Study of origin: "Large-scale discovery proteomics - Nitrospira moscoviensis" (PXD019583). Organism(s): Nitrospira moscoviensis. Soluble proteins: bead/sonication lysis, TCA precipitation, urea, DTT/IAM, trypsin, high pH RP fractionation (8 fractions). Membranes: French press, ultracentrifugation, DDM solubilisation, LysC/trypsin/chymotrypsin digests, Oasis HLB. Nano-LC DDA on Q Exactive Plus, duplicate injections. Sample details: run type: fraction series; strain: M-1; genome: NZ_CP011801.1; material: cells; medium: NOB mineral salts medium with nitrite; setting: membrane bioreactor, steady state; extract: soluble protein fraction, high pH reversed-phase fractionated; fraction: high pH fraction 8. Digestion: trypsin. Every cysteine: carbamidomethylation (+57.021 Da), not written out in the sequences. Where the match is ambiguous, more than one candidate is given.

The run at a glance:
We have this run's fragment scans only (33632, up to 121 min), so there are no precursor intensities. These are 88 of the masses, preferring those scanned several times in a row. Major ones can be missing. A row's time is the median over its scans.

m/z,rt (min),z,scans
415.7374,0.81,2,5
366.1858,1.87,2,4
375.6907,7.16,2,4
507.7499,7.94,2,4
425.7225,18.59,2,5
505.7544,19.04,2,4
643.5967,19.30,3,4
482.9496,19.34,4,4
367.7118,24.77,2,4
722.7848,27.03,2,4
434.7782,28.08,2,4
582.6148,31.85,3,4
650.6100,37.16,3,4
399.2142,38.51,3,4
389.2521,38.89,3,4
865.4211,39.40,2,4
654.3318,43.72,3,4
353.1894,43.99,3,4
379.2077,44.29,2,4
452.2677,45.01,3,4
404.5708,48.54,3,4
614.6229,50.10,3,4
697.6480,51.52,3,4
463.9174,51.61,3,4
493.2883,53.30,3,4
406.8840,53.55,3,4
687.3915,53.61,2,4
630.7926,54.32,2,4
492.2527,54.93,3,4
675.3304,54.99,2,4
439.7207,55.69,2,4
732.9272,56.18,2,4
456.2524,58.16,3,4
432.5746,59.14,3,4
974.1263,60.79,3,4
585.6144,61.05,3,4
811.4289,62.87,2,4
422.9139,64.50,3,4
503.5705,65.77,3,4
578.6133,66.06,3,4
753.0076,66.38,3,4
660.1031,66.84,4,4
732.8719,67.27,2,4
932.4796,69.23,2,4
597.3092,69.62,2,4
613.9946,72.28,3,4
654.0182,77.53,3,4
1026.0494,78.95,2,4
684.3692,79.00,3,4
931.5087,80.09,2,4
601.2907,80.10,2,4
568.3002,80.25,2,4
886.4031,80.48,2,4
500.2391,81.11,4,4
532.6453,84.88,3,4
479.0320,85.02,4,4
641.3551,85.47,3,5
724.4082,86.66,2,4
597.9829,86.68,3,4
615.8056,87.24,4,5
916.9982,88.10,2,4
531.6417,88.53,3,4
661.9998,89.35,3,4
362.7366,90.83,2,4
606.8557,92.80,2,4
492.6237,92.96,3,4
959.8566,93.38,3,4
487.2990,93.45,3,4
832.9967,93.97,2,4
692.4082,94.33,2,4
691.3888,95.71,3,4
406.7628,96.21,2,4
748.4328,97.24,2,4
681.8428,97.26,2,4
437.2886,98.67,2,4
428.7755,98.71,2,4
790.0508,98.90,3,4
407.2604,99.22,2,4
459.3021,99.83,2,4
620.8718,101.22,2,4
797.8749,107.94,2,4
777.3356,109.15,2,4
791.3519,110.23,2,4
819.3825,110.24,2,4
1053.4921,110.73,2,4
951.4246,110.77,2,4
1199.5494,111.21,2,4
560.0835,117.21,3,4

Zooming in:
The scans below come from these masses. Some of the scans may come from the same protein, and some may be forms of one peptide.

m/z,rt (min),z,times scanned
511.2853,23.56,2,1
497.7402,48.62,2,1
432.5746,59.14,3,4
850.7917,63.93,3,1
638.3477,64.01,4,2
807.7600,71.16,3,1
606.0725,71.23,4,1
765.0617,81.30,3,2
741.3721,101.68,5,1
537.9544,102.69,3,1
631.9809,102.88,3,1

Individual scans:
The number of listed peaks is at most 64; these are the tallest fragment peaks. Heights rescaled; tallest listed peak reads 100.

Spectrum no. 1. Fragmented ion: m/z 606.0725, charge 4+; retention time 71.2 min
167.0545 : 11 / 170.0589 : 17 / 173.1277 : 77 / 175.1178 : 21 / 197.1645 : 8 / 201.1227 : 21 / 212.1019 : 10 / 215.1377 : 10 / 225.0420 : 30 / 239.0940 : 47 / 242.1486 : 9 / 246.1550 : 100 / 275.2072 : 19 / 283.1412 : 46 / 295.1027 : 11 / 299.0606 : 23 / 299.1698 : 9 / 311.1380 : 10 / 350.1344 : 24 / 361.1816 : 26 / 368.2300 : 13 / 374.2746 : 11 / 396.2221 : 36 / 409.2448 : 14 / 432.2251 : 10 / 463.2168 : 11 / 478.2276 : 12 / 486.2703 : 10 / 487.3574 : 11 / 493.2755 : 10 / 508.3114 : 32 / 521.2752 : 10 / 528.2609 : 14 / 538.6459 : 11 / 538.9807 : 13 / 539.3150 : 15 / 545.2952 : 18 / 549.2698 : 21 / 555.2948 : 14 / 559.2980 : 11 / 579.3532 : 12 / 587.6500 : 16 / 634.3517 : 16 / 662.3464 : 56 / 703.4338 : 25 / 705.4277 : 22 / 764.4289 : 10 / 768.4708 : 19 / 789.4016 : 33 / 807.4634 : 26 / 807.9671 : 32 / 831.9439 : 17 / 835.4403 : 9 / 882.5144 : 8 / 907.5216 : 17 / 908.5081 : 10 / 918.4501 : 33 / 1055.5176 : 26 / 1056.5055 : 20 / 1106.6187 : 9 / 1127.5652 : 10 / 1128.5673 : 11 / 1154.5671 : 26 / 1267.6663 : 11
Sequence: KAYDALPPGGALIVHESLIDDAR (0.99)
Source protein: Tetracenomycin polyketide synthesis 8-O-methyl transferase TcmO (tcmO, A0A0K2GC41)
Peak labels:
167.0545 : 11 unknown / 170.0589 : 17 unknown / 173.1277 : 77 unknown / 175.1178 : 21 y1 / 197.1645 : 8 unknown / 201.1227 : 21 unknown / 212.1019 : 10 int. PGG / 215.1377 : 10 unknown / 225.0420 : 30 unknown / 239.0940 : 47 unknown / 242.1486 : 9 int. GAL / 246.1550 : 100 y2 / 275.2072 : 19 unknown / 283.1412 : 46 int. PGGA / 295.1027 : 11 unknown / 299.0606 : 23 unknown / 299.1698 : 9 int. GGAL / 311.1380 : 10 unknown / 350.1344 : 24 int. AYD / 361.1816 : 26 y3 / 368.2300 : 13 unknown / 374.2746 : 11 unknown / 396.2221 : 36 int. PGGAL / 409.2448 : 14 unknown / 432.2251 : 10 unknown / 463.2168 : 11 int. YDAL / 478.2276 : 12 b4 / 486.2703 : 10 unknown / 487.3574 : 11 unknown / 493.2755 : 10 int. PPGGAL / 508.3114 : 32 unknown / 521.2752 : 10 b11^2 / 528.2609 : 14 y9^2 / 538.6459 : 11 unknown / 538.9807 : 13 unknown / 539.3150 : 15 unknown / 545.2952 : 18 unknown / 549.2698 : 21 b5 / 555.2948 : 14 unknown / 559.2980 : 11 unknown / 579.3532 : 12 unknown / 587.6500 : 16 unknown / 634.3517 : 16 b13^2 / 662.3464 : 56 b6 / 703.4338 : 25 unknown / 705.4277 : 22 unknown / 764.4289 : 10 unknown / 768.4708 : 19 unknown / 789.4016 : 33 y7 / 807.4634 : 26 unknown / 807.9671 : 32 unknown / 831.9439 : 17 y16^2 / 835.4403 : 9 unknown / 882.5144 : 8 unknown / 907.5216 : 17 unknown / 908.5081 : 10 unknown / 918.4501 : 33 y8 / 1055.5176 : 26 y9 / 1056.5055 : 20 unknown / 1106.6187 : 9 unknown / 1127.5652 : 10 unknown / 1128.5673 : 11 unknown / 1154.5671 : 26 y10 / 1267.6663 : 11 y11

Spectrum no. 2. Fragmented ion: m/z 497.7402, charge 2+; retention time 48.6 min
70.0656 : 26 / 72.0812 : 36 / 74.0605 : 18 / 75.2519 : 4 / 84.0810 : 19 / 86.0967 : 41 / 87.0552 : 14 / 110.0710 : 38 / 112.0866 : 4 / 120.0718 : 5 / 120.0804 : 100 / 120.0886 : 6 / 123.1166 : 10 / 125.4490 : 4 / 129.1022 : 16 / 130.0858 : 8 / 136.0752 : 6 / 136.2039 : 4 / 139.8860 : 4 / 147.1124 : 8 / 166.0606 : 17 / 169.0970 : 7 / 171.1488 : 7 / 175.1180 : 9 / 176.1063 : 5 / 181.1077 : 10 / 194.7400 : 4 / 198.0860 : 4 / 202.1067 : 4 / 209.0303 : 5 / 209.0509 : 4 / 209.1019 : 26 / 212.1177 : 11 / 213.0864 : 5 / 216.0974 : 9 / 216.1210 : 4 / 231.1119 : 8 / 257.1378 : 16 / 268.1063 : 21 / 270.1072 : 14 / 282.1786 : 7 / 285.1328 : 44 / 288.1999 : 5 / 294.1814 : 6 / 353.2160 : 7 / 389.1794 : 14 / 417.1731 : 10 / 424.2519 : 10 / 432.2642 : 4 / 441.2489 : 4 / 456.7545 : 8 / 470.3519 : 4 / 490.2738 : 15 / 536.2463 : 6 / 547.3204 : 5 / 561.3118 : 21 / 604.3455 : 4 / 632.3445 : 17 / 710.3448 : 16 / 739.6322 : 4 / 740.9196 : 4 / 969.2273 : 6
Sequence: FHPGDFFK (0.98)
Source protein: Tetracenomycin polyketide synthesis 8-O-methyl transferase TcmO (tcmO, A0A0K2GC41)
Peak labels:
70.0656 : 26 immonium P / 72.0812 : 36 unknown / 74.0605 : 18 unknown / 75.2519 : 4 unknown / 84.0810 : 19 immonium K-NH3 / 86.0967 : 41 unknown / 87.0552 : 14 unknown / 110.0710 : 38 immonium H / 112.0866 : 4 unknown / 120.0718 : 5 unknown / 120.0804 : 100 immonium F / 120.0886 : 6 unknown / 123.1166 : 10 unknown / 125.4490 : 4 unknown / 129.1022 : 16 y1-H2O / 130.0858 : 8 y1-NH3 / 136.0752 : 6 unknown / 136.2039 : 4 unknown / 139.8860 : 4 unknown / 147.1124 : 8 y1 / 166.0606 : 17 unknown / 169.0970 : 7 unknown / 171.1488 : 7 unknown / 175.1180 : 9 unknown / 176.1063 : 5 unknown / 181.1077 : 10 unknown / 194.7400 : 4 unknown / 198.0860 : 4 unknown / 202.1067 : 4 unknown / 209.0303 : 5 unknown / 209.0509 : 4 unknown / 209.1019 : 26 unknown / 212.1177 : 11 unknown / 213.0864 : 5 unknown / 216.0974 : 9 unknown / 216.1210 : 4 unknown / 231.1119 : 8 unknown / 257.1378 : 16 a2 / 268.1063 : 21 unknown / 270.1072 : 14 int. PGD / 282.1786 : 7 unknown / 285.1328 : 44 b2 / 288.1999 : 5 unknown / 294.1814 : 6 y2 / 353.2160 : 7 unknown / 389.1794 : 14 unknown / 417.1731 : 10 int. PGDF / 424.2519 : 10 unknown / 432.2642 : 4 unknown / 441.2489 : 4 y3 / 456.7545 : 8 unknown / 470.3519 : 4 unknown / 490.2738 : 15 unknown / 536.2463 : 6 unknown / 547.3204 : 5 unknown / 561.3118 : 21 unknown / 604.3455 : 4 unknown / 632.3445 : 17 unknown / 710.3448 : 16 y6 / 739.6322 : 4 unknown / 740.9196 : 4 unknown / 969.2273 : 6 unknown

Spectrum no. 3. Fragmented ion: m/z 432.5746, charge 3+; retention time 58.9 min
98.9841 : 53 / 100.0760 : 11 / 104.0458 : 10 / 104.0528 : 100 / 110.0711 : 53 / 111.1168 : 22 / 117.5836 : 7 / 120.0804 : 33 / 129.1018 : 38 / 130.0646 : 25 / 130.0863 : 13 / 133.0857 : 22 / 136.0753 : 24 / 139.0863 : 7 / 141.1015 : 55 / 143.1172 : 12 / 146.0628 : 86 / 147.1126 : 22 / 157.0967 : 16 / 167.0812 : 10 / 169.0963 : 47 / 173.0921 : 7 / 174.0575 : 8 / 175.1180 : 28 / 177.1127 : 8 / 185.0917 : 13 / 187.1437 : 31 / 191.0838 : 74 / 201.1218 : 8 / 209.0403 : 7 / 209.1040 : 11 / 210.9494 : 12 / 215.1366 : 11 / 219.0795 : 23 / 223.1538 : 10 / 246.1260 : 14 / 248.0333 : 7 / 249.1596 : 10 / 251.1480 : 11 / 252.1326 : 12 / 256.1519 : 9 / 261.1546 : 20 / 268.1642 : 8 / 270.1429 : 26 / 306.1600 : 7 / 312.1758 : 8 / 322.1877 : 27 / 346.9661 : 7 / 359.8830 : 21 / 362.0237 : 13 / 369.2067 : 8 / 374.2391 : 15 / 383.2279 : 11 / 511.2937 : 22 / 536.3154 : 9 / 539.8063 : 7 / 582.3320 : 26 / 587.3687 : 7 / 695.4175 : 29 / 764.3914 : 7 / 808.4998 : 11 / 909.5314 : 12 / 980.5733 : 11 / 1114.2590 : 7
Sequence: MSPATLLAHLNK (0.99)
Source protein: Argininosuccinate synthase (argG, A0A0K2G8A9)
Peak labels:
98.9841 : 53 unknown / 100.0760 : 11 unknown / 104.0458 : 10 unknown / 104.0528 : 100 immonium M / 110.0711 : 53 immonium H / 111.1168 : 22 unknown / 117.5836 : 7 unknown / 120.0804 : 33 unknown / 129.1018 : 38 y1-H2O / 130.0646 : 25 unknown / 130.0863 : 13 y1-NH3 / 133.0857 : 22 unknown / 136.0753 : 24 unknown / 139.0863 : 7 unknown / 141.1015 : 55 unknown / 143.1172 : 12 unknown / 146.0628 : 86 unknown / 147.1126 : 22 y1 / 157.0967 : 16 unknown / 167.0812 : 10 unknown / 169.0963 : 47 unknown / 173.0921 : 7 unknown / 174.0575 : 8 unknown / 175.1180 : 28 unknown / 177.1127 : 8 unknown / 185.0917 : 13 unknown / 187.1437 : 31 unknown / 191.0838 : 74 a2 / 201.1218 : 8 unknown / 209.0403 : 7 unknown / 209.1040 : 11 unknown / 210.9494 : 12 unknown / 215.1366 : 11 unknown / 219.0795 : 23 b2 / 223.1538 : 10 unknown / 246.1260 : 14 unknown / 248.0333 : 7 unknown / 249.1596 : 10 unknown / 251.1480 : 11 unknown / 252.1326 : 12 int. PAT-H2O / 256.1519 : 9 y4^2 / 261.1546 : 20 y2 / 268.1642 : 8 unknown / 270.1429 : 26 int. PAT / 306.1600 : 7 unknown / 312.1758 : 8 unknown / 322.1877 : 27 int. LAH / 346.9661 : 7 unknown / 359.8830 : 21 y10^3 / 362.0237 : 13 unknown / 369.2067 : 8 unknown / 374.2391 : 15 y3 / 383.2279 : 11 int. PATL / 511.2937 : 22 y4 / 536.3154 : 9 unknown / 539.8063 : 7 unknown / 582.3320 : 26 y5 / 587.3687 : 7 unknown / 695.4175 : 29 y6 / 764.3914 : 7 unknown / 808.4998 : 11 y7 / 909.5314 : 12 unknown / 980.5733 : 11 y9 / 1114.2590 : 7 unknown

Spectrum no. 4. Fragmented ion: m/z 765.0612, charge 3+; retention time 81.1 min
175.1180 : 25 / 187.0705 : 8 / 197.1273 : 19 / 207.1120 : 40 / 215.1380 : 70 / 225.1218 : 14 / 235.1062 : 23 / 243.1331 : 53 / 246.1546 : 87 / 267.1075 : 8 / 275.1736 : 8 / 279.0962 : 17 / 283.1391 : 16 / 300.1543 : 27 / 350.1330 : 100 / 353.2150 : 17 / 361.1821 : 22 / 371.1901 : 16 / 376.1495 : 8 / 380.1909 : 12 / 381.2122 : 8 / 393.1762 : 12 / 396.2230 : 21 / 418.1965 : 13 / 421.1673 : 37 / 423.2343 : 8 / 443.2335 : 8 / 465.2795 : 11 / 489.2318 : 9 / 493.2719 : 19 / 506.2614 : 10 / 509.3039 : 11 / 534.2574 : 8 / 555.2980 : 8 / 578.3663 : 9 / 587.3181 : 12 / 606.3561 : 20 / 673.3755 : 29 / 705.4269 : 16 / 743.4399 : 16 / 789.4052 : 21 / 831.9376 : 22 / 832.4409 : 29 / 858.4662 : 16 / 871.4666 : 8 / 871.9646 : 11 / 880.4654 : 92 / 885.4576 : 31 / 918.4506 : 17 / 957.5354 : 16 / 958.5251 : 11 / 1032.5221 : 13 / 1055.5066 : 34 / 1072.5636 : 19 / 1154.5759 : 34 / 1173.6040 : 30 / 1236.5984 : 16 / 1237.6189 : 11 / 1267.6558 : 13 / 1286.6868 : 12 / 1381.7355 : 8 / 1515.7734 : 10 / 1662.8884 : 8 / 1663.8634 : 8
Against scan 1, this peptide measures about 128.10 Da lighter. Recurring here: that scan's y2, y3, y7, y8, y9, y10, y11 and y16^2. Moved by the same mass: that scan's b4 to 350.13 (b3 here), b5 to 421.17 (b4 here), b6 to 534.26 (b5 here).
Sequence: AYDALPPGGALIVHESLIDDAR (0.99)
Source protein: Tetracenomycin polyketide synthesis 8-O-methyl transferase TcmO (tcmO, A0A0K2GC41)
Peak labels:
175.1180 : 25 y1 / 187.0705 : 8 int. DA / 197.1273 : 19 unknown / 207.1120 : 40 a2 / 215.1380 : 70 unknown / 225.1218 : 14 unknown / 235.1062 : 23 b2 / 243.1331 : 53 unknown / 246.1546 : 87 y2 / 267.1075 : 8 int. HE / 275.1736 : 8 unknown / 279.0962 : 17 int. YD / 283.1391 : 16 int. PGGA / 300.1543 : 27 unknown / 350.1330 : 100 b3 / 353.2150 : 17 unknown / 361.1821 : 22 y3 / 371.1901 : 16 unknown / 376.1495 : 8 unknown / 380.1909 : 12 int. PPGGA / 381.2122 : 8 unknown / 393.1762 : 12 a4 / 396.2230 : 21 int. PGGAL / 418.1965 : 13 unknown / 421.1673 : 37 b4 / 423.2343 : 8 unknown / 443.2335 : 8 unknown / 465.2795 : 11 unknown / 489.2318 : 9 unknown / 493.2719 : 19 int. PPGGAL / 506.2614 : 10 a5 / 509.3039 : 11 int. PGGALI / 534.2574 : 8 b5 / 555.2980 : 8 unknown / 578.3663 : 9 unknown / 587.3181 : 12 unknown / 606.3561 : 20 unknown / 673.3755 : 29 unknown / 705.4269 : 16 unknown / 743.4399 : 16 unknown / 789.4052 : 21 y7 / 831.9376 : 22 y16^2 / 832.4409 : 29 y16^2 13C / 858.4662 : 16 unknown / 871.4666 : 8 y17-H2O^2 / 871.9646 : 11 y17-H2O^2 13C / 880.4654 : 92 y17^2 / 885.4576 : 31 unknown / 918.4506 : 17 y8 / 957.5354 : 16 unknown / 958.5251 : 11 unknown / 1032.5221 : 13 unknown / 1055.5066 : 34 y9 / 1072.5636 : 19 unknown / 1154.5759 : 34 y10 / 1173.6040 : 30 unknown / 1236.5984 : 16 unknown / 1237.6189 : 11 unknown / 1267.6558 : 13 y11 / 1286.6868 : 12 unknown / 1381.7355 : 8 unknown / 1515.7734 : 10 unknown / 1662.8884 : 8 unknown / 1663.8634 : 8 unknown
Apparently also in the isolation window: EIGVMPEHPGPPPENNQGFFPDHLFTR, 4+, precursor 765.61. Ions: 243.13 b2; 300.15 b3; 423.23 y3; 673.38 y5; 885.46 y7; 1032.52 y8

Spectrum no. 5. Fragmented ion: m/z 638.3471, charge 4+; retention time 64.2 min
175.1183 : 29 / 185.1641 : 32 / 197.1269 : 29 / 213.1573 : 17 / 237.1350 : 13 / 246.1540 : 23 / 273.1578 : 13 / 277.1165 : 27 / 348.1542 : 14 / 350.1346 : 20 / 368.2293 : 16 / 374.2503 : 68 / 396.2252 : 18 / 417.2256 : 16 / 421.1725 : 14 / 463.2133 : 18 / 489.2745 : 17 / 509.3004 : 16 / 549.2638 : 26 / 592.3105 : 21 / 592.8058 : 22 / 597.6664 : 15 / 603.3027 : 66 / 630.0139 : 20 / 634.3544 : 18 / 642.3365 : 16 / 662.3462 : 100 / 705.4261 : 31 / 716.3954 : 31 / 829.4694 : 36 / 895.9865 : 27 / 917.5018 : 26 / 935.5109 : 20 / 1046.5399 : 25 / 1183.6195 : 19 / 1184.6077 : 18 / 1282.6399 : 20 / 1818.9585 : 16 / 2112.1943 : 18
Sequence: KAYDALPPGGALIVHESLIDDARK via the M+1 peak (0.90)
Source protein: Tetracenomycin polyketide synthesis 8-O-methyl transferase TcmO (tcmO, A0A0K2GC41)
Peak labels:
175.1183 : 29 unknown / 185.1641 : 32 int. IV-CO / 197.1269 : 29 unknown / 213.1573 : 17 int. IV / 237.1350 : 13 int. VH / 246.1540 : 23 unknown / 273.1578 : 13 unknown / 277.1165 : 27 unknown / 348.1542 : 14 unknown / 350.1346 : 20 int. AYD / 368.2293 : 16 unknown / 374.2503 : 68 y3 / 396.2252 : 18 int. PGGAL / 417.2256 : 16 unknown / 421.1725 : 14 int. AYDA / 463.2133 : 18 unknown / 489.2745 : 17 y4 / 509.3004 : 16 unknown / 549.2638 : 26 b5 / 592.3105 : 21 y10^2 / 592.8058 : 22 unknown / 597.6664 : 15 y17^3 / 603.3027 : 66 unknown / 630.0139 : 20 y18^3 / 634.3544 : 18 b13^2 / 642.3365 : 16 unknown / 662.3462 : 100 b6 / 705.4261 : 31 unknown / 716.3954 : 31 unknown / 829.4694 : 36 unknown / 895.9865 : 27 y17^2 / 917.5018 : 26 y8 / 935.5109 : 20 y18-H2O^2 / 1046.5399 : 25 y9 / 1183.6195 : 19 y10 / 1184.6077 : 18 unknown / 1282.6399 : 20 unknown / 1818.9585 : 16 unknown / 2112.1943 : 18 unknown

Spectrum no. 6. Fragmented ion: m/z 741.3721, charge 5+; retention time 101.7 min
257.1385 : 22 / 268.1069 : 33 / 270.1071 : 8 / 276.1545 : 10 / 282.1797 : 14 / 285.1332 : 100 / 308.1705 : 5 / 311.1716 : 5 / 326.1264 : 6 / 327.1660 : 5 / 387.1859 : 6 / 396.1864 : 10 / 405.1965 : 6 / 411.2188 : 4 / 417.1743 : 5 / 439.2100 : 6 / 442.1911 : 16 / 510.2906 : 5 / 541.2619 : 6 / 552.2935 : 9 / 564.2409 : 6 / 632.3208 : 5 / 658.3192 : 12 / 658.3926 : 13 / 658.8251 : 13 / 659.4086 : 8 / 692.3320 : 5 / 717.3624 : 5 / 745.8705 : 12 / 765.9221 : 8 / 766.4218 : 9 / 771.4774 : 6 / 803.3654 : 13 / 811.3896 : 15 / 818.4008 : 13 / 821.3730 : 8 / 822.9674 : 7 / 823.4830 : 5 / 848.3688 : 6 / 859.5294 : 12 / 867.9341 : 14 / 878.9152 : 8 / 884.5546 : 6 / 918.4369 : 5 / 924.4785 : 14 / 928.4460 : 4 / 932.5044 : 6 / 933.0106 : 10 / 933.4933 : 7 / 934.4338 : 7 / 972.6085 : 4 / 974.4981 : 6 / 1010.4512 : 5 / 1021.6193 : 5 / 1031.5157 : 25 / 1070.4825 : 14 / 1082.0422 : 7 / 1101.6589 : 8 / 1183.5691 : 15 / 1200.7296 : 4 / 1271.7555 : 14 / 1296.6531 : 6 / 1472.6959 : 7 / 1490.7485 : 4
Sequence: FHPGDFFKEPLPQTDVLIMGHILHDWNLEEK (0.99)
Source protein: Tetracenomycin polyketide synthesis 8-O-methyl transferase TcmO (tcmO, A0A0K2GC41)
Peak labels:
257.1385 : 22 a2 / 268.1069 : 33 unknown / 270.1071 : 8 int. PGD / 276.1545 : 10 y2 / 282.1797 : 14 unknown / 285.1332 : 100 b2 / 308.1705 : 5 int. GHI / 311.1716 : 5 unknown / 326.1264 : 6 int. MGH / 327.1660 : 5 int. PQT / 387.1859 : 6 y3-H2O / 396.1864 : 10 unknown / 405.1965 : 6 y3 / 411.2188 : 4 unknown / 417.1743 : 5 int. PGDF / 439.2100 : 6 b4 / 442.1911 : 16 int. PQTD / 510.2906 : 5 unknown / 541.2619 : 6 y13^3 / 552.2935 : 9 unknown / 564.2409 : 6 int. PGDFF / 632.3208 : 5 y5 / 658.3192 : 12 b11^2 / 658.3926 : 13 unknown / 658.8251 : 13 b11^2 13C / 659.4086 : 8 unknown / 692.3320 : 5 unknown / 717.3624 : 5 y11^2 / 745.8705 : 12 y12^2 / 765.9221 : 8 unknown / 766.4218 : 9 unknown / 771.4774 : 6 unknown / 803.3654 : 13 unknown / 811.3896 : 15 y13^2 / 818.4008 : 13 y6 / 821.3730 : 8 unknown / 822.9674 : 7 unknown / 823.4830 : 5 unknown / 848.3688 : 6 b7 / 859.5294 : 12 unknown / 867.9341 : 14 y14^2 / 878.9152 : 8 b15^2 / 884.5546 : 6 unknown / 918.4369 : 5 unknown / 924.4785 : 14 y15^2 / 928.4460 : 4 b16^2 / 932.5044 : 6 unknown / 933.0106 : 10 unknown / 933.4933 : 7 unknown / 934.4338 : 7 unknown / 972.6085 : 4 unknown / 974.4981 : 6 unknown / 1010.4512 : 5 unknown / 1021.6193 : 5 unknown / 1031.5157 : 25 y17^2 / 1070.4825 : 14 y8 / 1082.0422 : 7 y18^2 / 1101.6589 : 8 unknown / 1183.5691 : 15 y9 / 1200.7296 : 4 unknown / 1271.7555 : 14 unknown / 1296.6531 : 6 y10 / 1472.6959 : 7 unknown / 1490.7485 : 4 unknown

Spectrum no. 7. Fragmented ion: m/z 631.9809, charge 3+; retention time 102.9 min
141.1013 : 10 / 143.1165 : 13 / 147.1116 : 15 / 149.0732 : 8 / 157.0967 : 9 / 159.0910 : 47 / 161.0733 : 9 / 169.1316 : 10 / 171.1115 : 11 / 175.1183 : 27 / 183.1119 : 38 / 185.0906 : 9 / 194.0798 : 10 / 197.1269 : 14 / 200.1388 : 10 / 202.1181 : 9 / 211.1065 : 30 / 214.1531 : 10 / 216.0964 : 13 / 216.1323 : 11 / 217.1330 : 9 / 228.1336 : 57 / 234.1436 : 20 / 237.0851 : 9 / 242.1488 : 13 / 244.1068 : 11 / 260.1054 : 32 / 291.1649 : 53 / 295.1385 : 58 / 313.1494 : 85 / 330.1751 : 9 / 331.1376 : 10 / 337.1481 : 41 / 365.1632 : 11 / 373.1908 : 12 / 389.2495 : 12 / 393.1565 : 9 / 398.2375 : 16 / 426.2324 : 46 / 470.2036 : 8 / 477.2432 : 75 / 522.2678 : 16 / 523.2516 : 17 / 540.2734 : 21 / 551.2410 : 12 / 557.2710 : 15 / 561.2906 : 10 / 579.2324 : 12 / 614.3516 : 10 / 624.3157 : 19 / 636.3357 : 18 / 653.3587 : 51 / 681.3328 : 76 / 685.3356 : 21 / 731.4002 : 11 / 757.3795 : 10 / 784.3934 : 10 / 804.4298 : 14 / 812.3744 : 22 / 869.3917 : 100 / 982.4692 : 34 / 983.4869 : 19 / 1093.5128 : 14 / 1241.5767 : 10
Sequence: LNPSQIMQLGMGFWGSK (0.99)
Source protein: Tetracenomycin polyketide synthesis 8-O-methyl transferase TcmO (tcmO, A0A0K2GC41)
Peak labels:
141.1013 : 10 unknown / 143.1165 : 13 int. LG-CO / 147.1116 : 15 y1 / 149.0732 : 8 unknown / 157.0967 : 9 int. PS-CO / 159.0910 : 47 immonium W / 161.0733 : 9 unknown / 169.1316 : 10 unknown / 171.1115 : 11 int. LG / 175.1183 : 27 unknown / 183.1119 : 38 unknown / 185.0906 : 9 int. PS / 194.0798 : 10 unknown / 197.1269 : 14 unknown / 200.1388 : 10 a2 / 202.1181 : 9 unknown / 211.1065 : 30 b2-NH3 / 214.1531 : 10 int. QI-CO / 216.0964 : 13 int. SQ / 216.1323 : 11 y2-H2O / 217.1330 : 9 unknown / 228.1336 : 57 b2 / 234.1436 : 20 y2 / 237.0851 : 9 unknown / 242.1488 : 13 int. QI / 244.1068 : 11 int. WG / 260.1054 : 32 int. MQ / 291.1649 : 53 y3 / 295.1385 : 58 int. PSQ-H2O / 313.1494 : 85 int. PSQ / 330.1751 : 9 unknown / 331.1376 : 10 int. WGS / 337.1481 : 41 unknown / 365.1632 : 11 unknown / 373.1908 : 12 int. QIM / 389.2495 : 12 unknown / 393.1565 : 9 int. GMGF / 398.2375 : 16 unknown / 426.2324 : 46 int. PSQI / 470.2036 : 8 unknown / 477.2432 : 75 y4 / 522.2678 : 16 b5-H2O / 523.2516 : 17 b5-NH3 / 540.2734 : 21 b5 / 551.2410 : 12 unknown / 557.2710 : 15 int. PSQIM / 561.2906 : 10 unknown / 579.2324 : 12 unknown / 614.3516 : 10 unknown / 624.3157 : 19 y5 / 636.3357 : 18 b6-NH3 / 653.3587 : 51 b6 / 681.3328 : 76 y6 / 685.3356 : 21 unknown / 731.4002 : 11 unknown / 757.3795 : 10 unknown / 784.3934 : 10 b7 / 804.4298 : 14 unknown / 812.3744 : 22 y7 / 869.3917 : 100 y8 / 982.4692 : 34 y9 / 983.4869 : 19 unknown / 1093.5128 : 14 y10-NH3 / 1241.5767 : 10 y11

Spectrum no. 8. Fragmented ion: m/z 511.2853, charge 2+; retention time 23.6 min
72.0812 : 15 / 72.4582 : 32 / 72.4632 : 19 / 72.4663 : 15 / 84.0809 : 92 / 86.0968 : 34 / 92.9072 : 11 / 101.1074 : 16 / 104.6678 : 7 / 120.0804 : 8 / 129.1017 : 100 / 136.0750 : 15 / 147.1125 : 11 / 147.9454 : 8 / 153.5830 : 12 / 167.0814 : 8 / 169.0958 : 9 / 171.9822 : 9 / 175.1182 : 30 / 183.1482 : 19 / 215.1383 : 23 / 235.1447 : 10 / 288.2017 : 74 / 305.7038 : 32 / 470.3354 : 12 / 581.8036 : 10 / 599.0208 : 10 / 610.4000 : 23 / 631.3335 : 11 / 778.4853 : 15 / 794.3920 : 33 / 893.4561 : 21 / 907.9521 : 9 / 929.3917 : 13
Sequence: KVYVEDLR (0.99)
Source protein: Argininosuccinate synthase (argG, A0A0K2G8A9)
Peak labels:
72.0812 : 15 immonium V / 72.4582 : 32 unknown / 72.4632 : 19 unknown / 72.4663 : 15 unknown / 84.0809 : 92 immonium K-NH3 / 86.0968 : 34 immonium L/I / 92.9072 : 11 unknown / 101.1074 : 16 a1 / 104.6678 : 7 unknown / 120.0804 : 8 unknown / 129.1017 : 100 unknown / 136.0750 : 15 immonium Y / 147.1125 : 11 unknown / 147.9454 : 8 unknown / 153.5830 : 12 unknown / 167.0814 : 8 unknown / 169.0958 : 9 unknown / 171.9822 : 9 unknown / 175.1182 : 30 y1 / 183.1482 : 19 unknown / 215.1383 : 23 unknown / 235.1447 : 10 unknown / 288.2017 : 74 y2 / 305.7038 : 32 unknown / 470.3354 : 12 unknown / 581.8036 : 10 unknown / 599.0208 : 10 unknown / 610.4000 : 23 unknown / 631.3335 : 11 y5 / 778.4853 : 15 unknown / 794.3920 : 33 y6 / 893.4561 : 21 y7 / 907.9521 : 9 unknown / 929.3917 : 13 unknown

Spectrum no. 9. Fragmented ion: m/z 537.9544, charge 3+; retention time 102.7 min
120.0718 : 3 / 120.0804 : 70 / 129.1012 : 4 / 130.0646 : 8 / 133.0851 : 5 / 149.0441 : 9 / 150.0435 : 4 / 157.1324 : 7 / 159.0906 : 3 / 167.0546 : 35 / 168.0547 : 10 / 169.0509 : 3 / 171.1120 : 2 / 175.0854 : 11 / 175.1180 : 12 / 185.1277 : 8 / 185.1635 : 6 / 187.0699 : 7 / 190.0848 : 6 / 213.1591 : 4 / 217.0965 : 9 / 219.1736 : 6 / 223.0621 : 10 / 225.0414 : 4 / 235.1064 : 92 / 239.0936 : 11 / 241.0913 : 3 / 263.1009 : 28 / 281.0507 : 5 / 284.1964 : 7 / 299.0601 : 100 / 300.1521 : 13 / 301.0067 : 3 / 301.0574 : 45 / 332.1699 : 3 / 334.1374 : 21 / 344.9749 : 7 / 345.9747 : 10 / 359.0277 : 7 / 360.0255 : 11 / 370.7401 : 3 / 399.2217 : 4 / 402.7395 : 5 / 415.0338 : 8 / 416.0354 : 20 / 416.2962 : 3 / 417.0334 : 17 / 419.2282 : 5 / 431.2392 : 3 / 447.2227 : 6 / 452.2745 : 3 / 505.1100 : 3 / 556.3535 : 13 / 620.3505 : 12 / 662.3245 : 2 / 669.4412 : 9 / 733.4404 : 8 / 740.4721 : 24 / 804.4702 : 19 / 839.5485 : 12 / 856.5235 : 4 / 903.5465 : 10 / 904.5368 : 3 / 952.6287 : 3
Sequence: DFFDALVALGM(+15.99)LKR (0.99)
Source protein: Tetracenomycin polyketide synthesis 8-O-methyl transferase TcmO (tcmO, A0A0K2GC41)
Peak labels:
120.0718 : 3 unknown / 120.0804 : 70 immonium F / 129.1012 : 4 unknown / 130.0646 : 8 unknown / 133.0851 : 5 unknown / 149.0441 : 9 unknown / 150.0435 : 4 unknown / 157.1324 : 7 unknown / 159.0906 : 3 unknown / 167.0546 : 35 unknown / 168.0547 : 10 unknown / 169.0509 : 3 unknown / 171.1120 : 2 unknown / 175.0854 : 11 unknown / 175.1180 : 12 y1 / 185.1277 : 8 unknown / 185.1635 : 6 unknown / 187.0699 : 7 unknown / 190.0848 : 6 unknown / 213.1591 : 4 unknown / 217.0965 : 9 unknown / 219.1736 : 6 unknown / 223.0621 : 10 unknown / 225.0414 : 4 unknown / 235.1064 : 92 a2 / 239.0936 : 11 unknown / 241.0913 : 3 unknown / 263.1009 : 28 b2 / 281.0507 : 5 unknown / 284.1964 : 7 int. ALV / 299.0601 : 100 unknown / 300.1521 : 13 int. DAL / 301.0067 : 3 unknown / 301.0574 : 45 unknown / 332.1699 : 3 unknown / 334.1374 : 21 int. FDA / 344.9749 : 7 unknown / 345.9747 : 10 unknown / 359.0277 : 7 unknown / 360.0255 : 11 unknown / 370.7401 : 3 y7-CH4SO^2 / 399.2217 : 4 int. DALV / 402.7395 : 5 y7^2 / 415.0338 : 8 unknown / 416.0354 : 20 unknown / 416.2962 : 3 y3 / 417.0334 : 17 unknown / 419.2282 : 5 unknown / 431.2392 : 3 unknown / 447.2227 : 6 int. FDAL / 452.2745 : 3 y8^2 / 505.1100 : 3 unknown / 556.3535 : 13 y5-CH4SO / 620.3505 : 12 y5 / 662.3245 : 2 unknown / 669.4412 : 9 y6-CH4SO / 733.4404 : 8 y6 / 740.4721 : 24 y7-CH4SO / 804.4702 : 19 y7 / 839.5485 : 12 unknown / 856.5235 : 4 unknown / 903.5465 : 10 y8 / 904.5368 : 3 unknown / 952.6287 : 3 y9-CH4SO

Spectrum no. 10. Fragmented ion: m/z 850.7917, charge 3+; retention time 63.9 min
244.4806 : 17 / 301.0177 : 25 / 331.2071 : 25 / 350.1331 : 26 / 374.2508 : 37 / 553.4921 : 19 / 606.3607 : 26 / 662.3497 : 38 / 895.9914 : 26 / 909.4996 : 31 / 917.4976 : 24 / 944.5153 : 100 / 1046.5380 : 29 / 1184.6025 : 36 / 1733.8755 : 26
Sequence: KAYDALPPGGALIVHESLIDDARK via the M+1 peak (0.60)
Source protein: Tetracenomycin polyketide synthesis 8-O-methyl transferase TcmO (tcmO, A0A0K2GC41), if the peptide is right
Peak labels:
244.4806 : 17 unknown / 301.0177 : 25 unknown / 331.2071 : 25 unknown / 350.1331 : 26 int. AYD / 374.2508 : 37 y3 / 553.4921 : 19 unknown / 606.3607 : 26 unknown / 662.3497 : 38 b6 / 895.9914 : 26 y17^2 / 909.4996 : 31 unknown / 917.4976 : 24 y8 / 944.5153 : 100 y18^2 / 1046.5380 : 29 y9 / 1184.6025 : 36 unknown / 1733.8755 : 26 unknown

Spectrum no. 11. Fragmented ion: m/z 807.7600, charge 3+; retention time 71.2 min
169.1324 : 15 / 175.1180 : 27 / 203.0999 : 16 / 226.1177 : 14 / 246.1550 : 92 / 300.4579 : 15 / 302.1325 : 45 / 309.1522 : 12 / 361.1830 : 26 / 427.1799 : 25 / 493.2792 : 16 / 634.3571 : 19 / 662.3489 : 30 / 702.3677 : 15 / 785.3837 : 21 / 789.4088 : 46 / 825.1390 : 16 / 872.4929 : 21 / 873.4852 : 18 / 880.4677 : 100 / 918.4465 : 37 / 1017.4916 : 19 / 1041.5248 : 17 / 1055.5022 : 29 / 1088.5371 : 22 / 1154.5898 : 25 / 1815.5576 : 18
Same neutral mass as scan 1, in a different charge state and at about the same time. Recurring here: that scan's b13^2, y1, y2, y3, y7, y8, y9 and y10.
Sequence: KAYDALPPGGALIVHESLIDDAR (0.90)
Source protein: Tetracenomycin polyketide synthesis 8-O-methyl transferase TcmO (tcmO, A0A0K2GC41)
Peak labels:
169.1324 : 15 unknown / 175.1180 : 27 y1 / 203.0999 : 16 unknown / 226.1177 : 14 unknown / 246.1550 : 92 y2 / 300.4579 : 15 unknown / 302.1325 : 45 unknown / 309.1522 : 12 int. PPGG / 361.1830 : 26 y3 / 427.1799 : 25 unknown / 493.2792 : 16 unknown / 634.3571 : 19 b13^2 / 662.3489 : 30 b6 / 702.3677 : 15 y6 / 785.3837 : 21 unknown / 789.4088 : 46 y7 / 825.1390 : 16 unknown / 872.4929 : 21 unknown / 873.4852 : 18 unknown / 880.4677 : 100 y17^2 / 918.4465 : 37 y8 / 1017.4916 : 19 unknown / 1041.5248 : 17 b11 / 1055.5022 : 29 y9 / 1088.5371 : 22 unknown / 1154.5898 : 25 y10 / 1815.5576 : 18 unknown

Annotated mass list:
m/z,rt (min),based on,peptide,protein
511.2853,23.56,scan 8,KVYVEDLR,argG
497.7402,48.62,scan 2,FHPGDFFK,tcmO
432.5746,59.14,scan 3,MSPATLLAHLNK,argG
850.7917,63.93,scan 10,KAYDALPPGGALIVHESLIDDARK via the M+1 peak (uncertain),"tcmO, if the peptide is right"
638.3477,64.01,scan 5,KAYDALPPGGALIVHESLIDDARK via the M+1 peak,tcmO
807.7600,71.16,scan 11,KAYDALPPGGALIVHESLIDDAR,tcmO
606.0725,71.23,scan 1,KAYDALPPGGALIVHESLIDDAR,tcmO
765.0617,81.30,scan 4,AYDALPPGGALIVHESLIDDAR,tcmO
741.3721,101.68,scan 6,FHPGDFFKEPLPQTDVLIMGHILHDWNLEEK,tcmO
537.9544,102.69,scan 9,DFFDALVALGM(+15.99)LKR,tcmO
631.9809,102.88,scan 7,LNPSQIMQLGMGFWGSK,tcmO

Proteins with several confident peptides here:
- Scans 1, 2, 4, 5, 6, 7, 9 and 11: 7 peptides of Tetracenomycin polyketide synthesis 8-O-methyl transferase TcmO (tcmO, A0A0K2GC41). These scans cover residues 6-22, 59-72, 223-253 and 259-282 of its 337 residues. Scan 10 may belong here too.
- Scans 3 and 8: 2 peptides of Argininosuccinate synthase (argG, A0A0K2G8A9). These scans cover residues 61-68 and 239-250 of its 404 residues.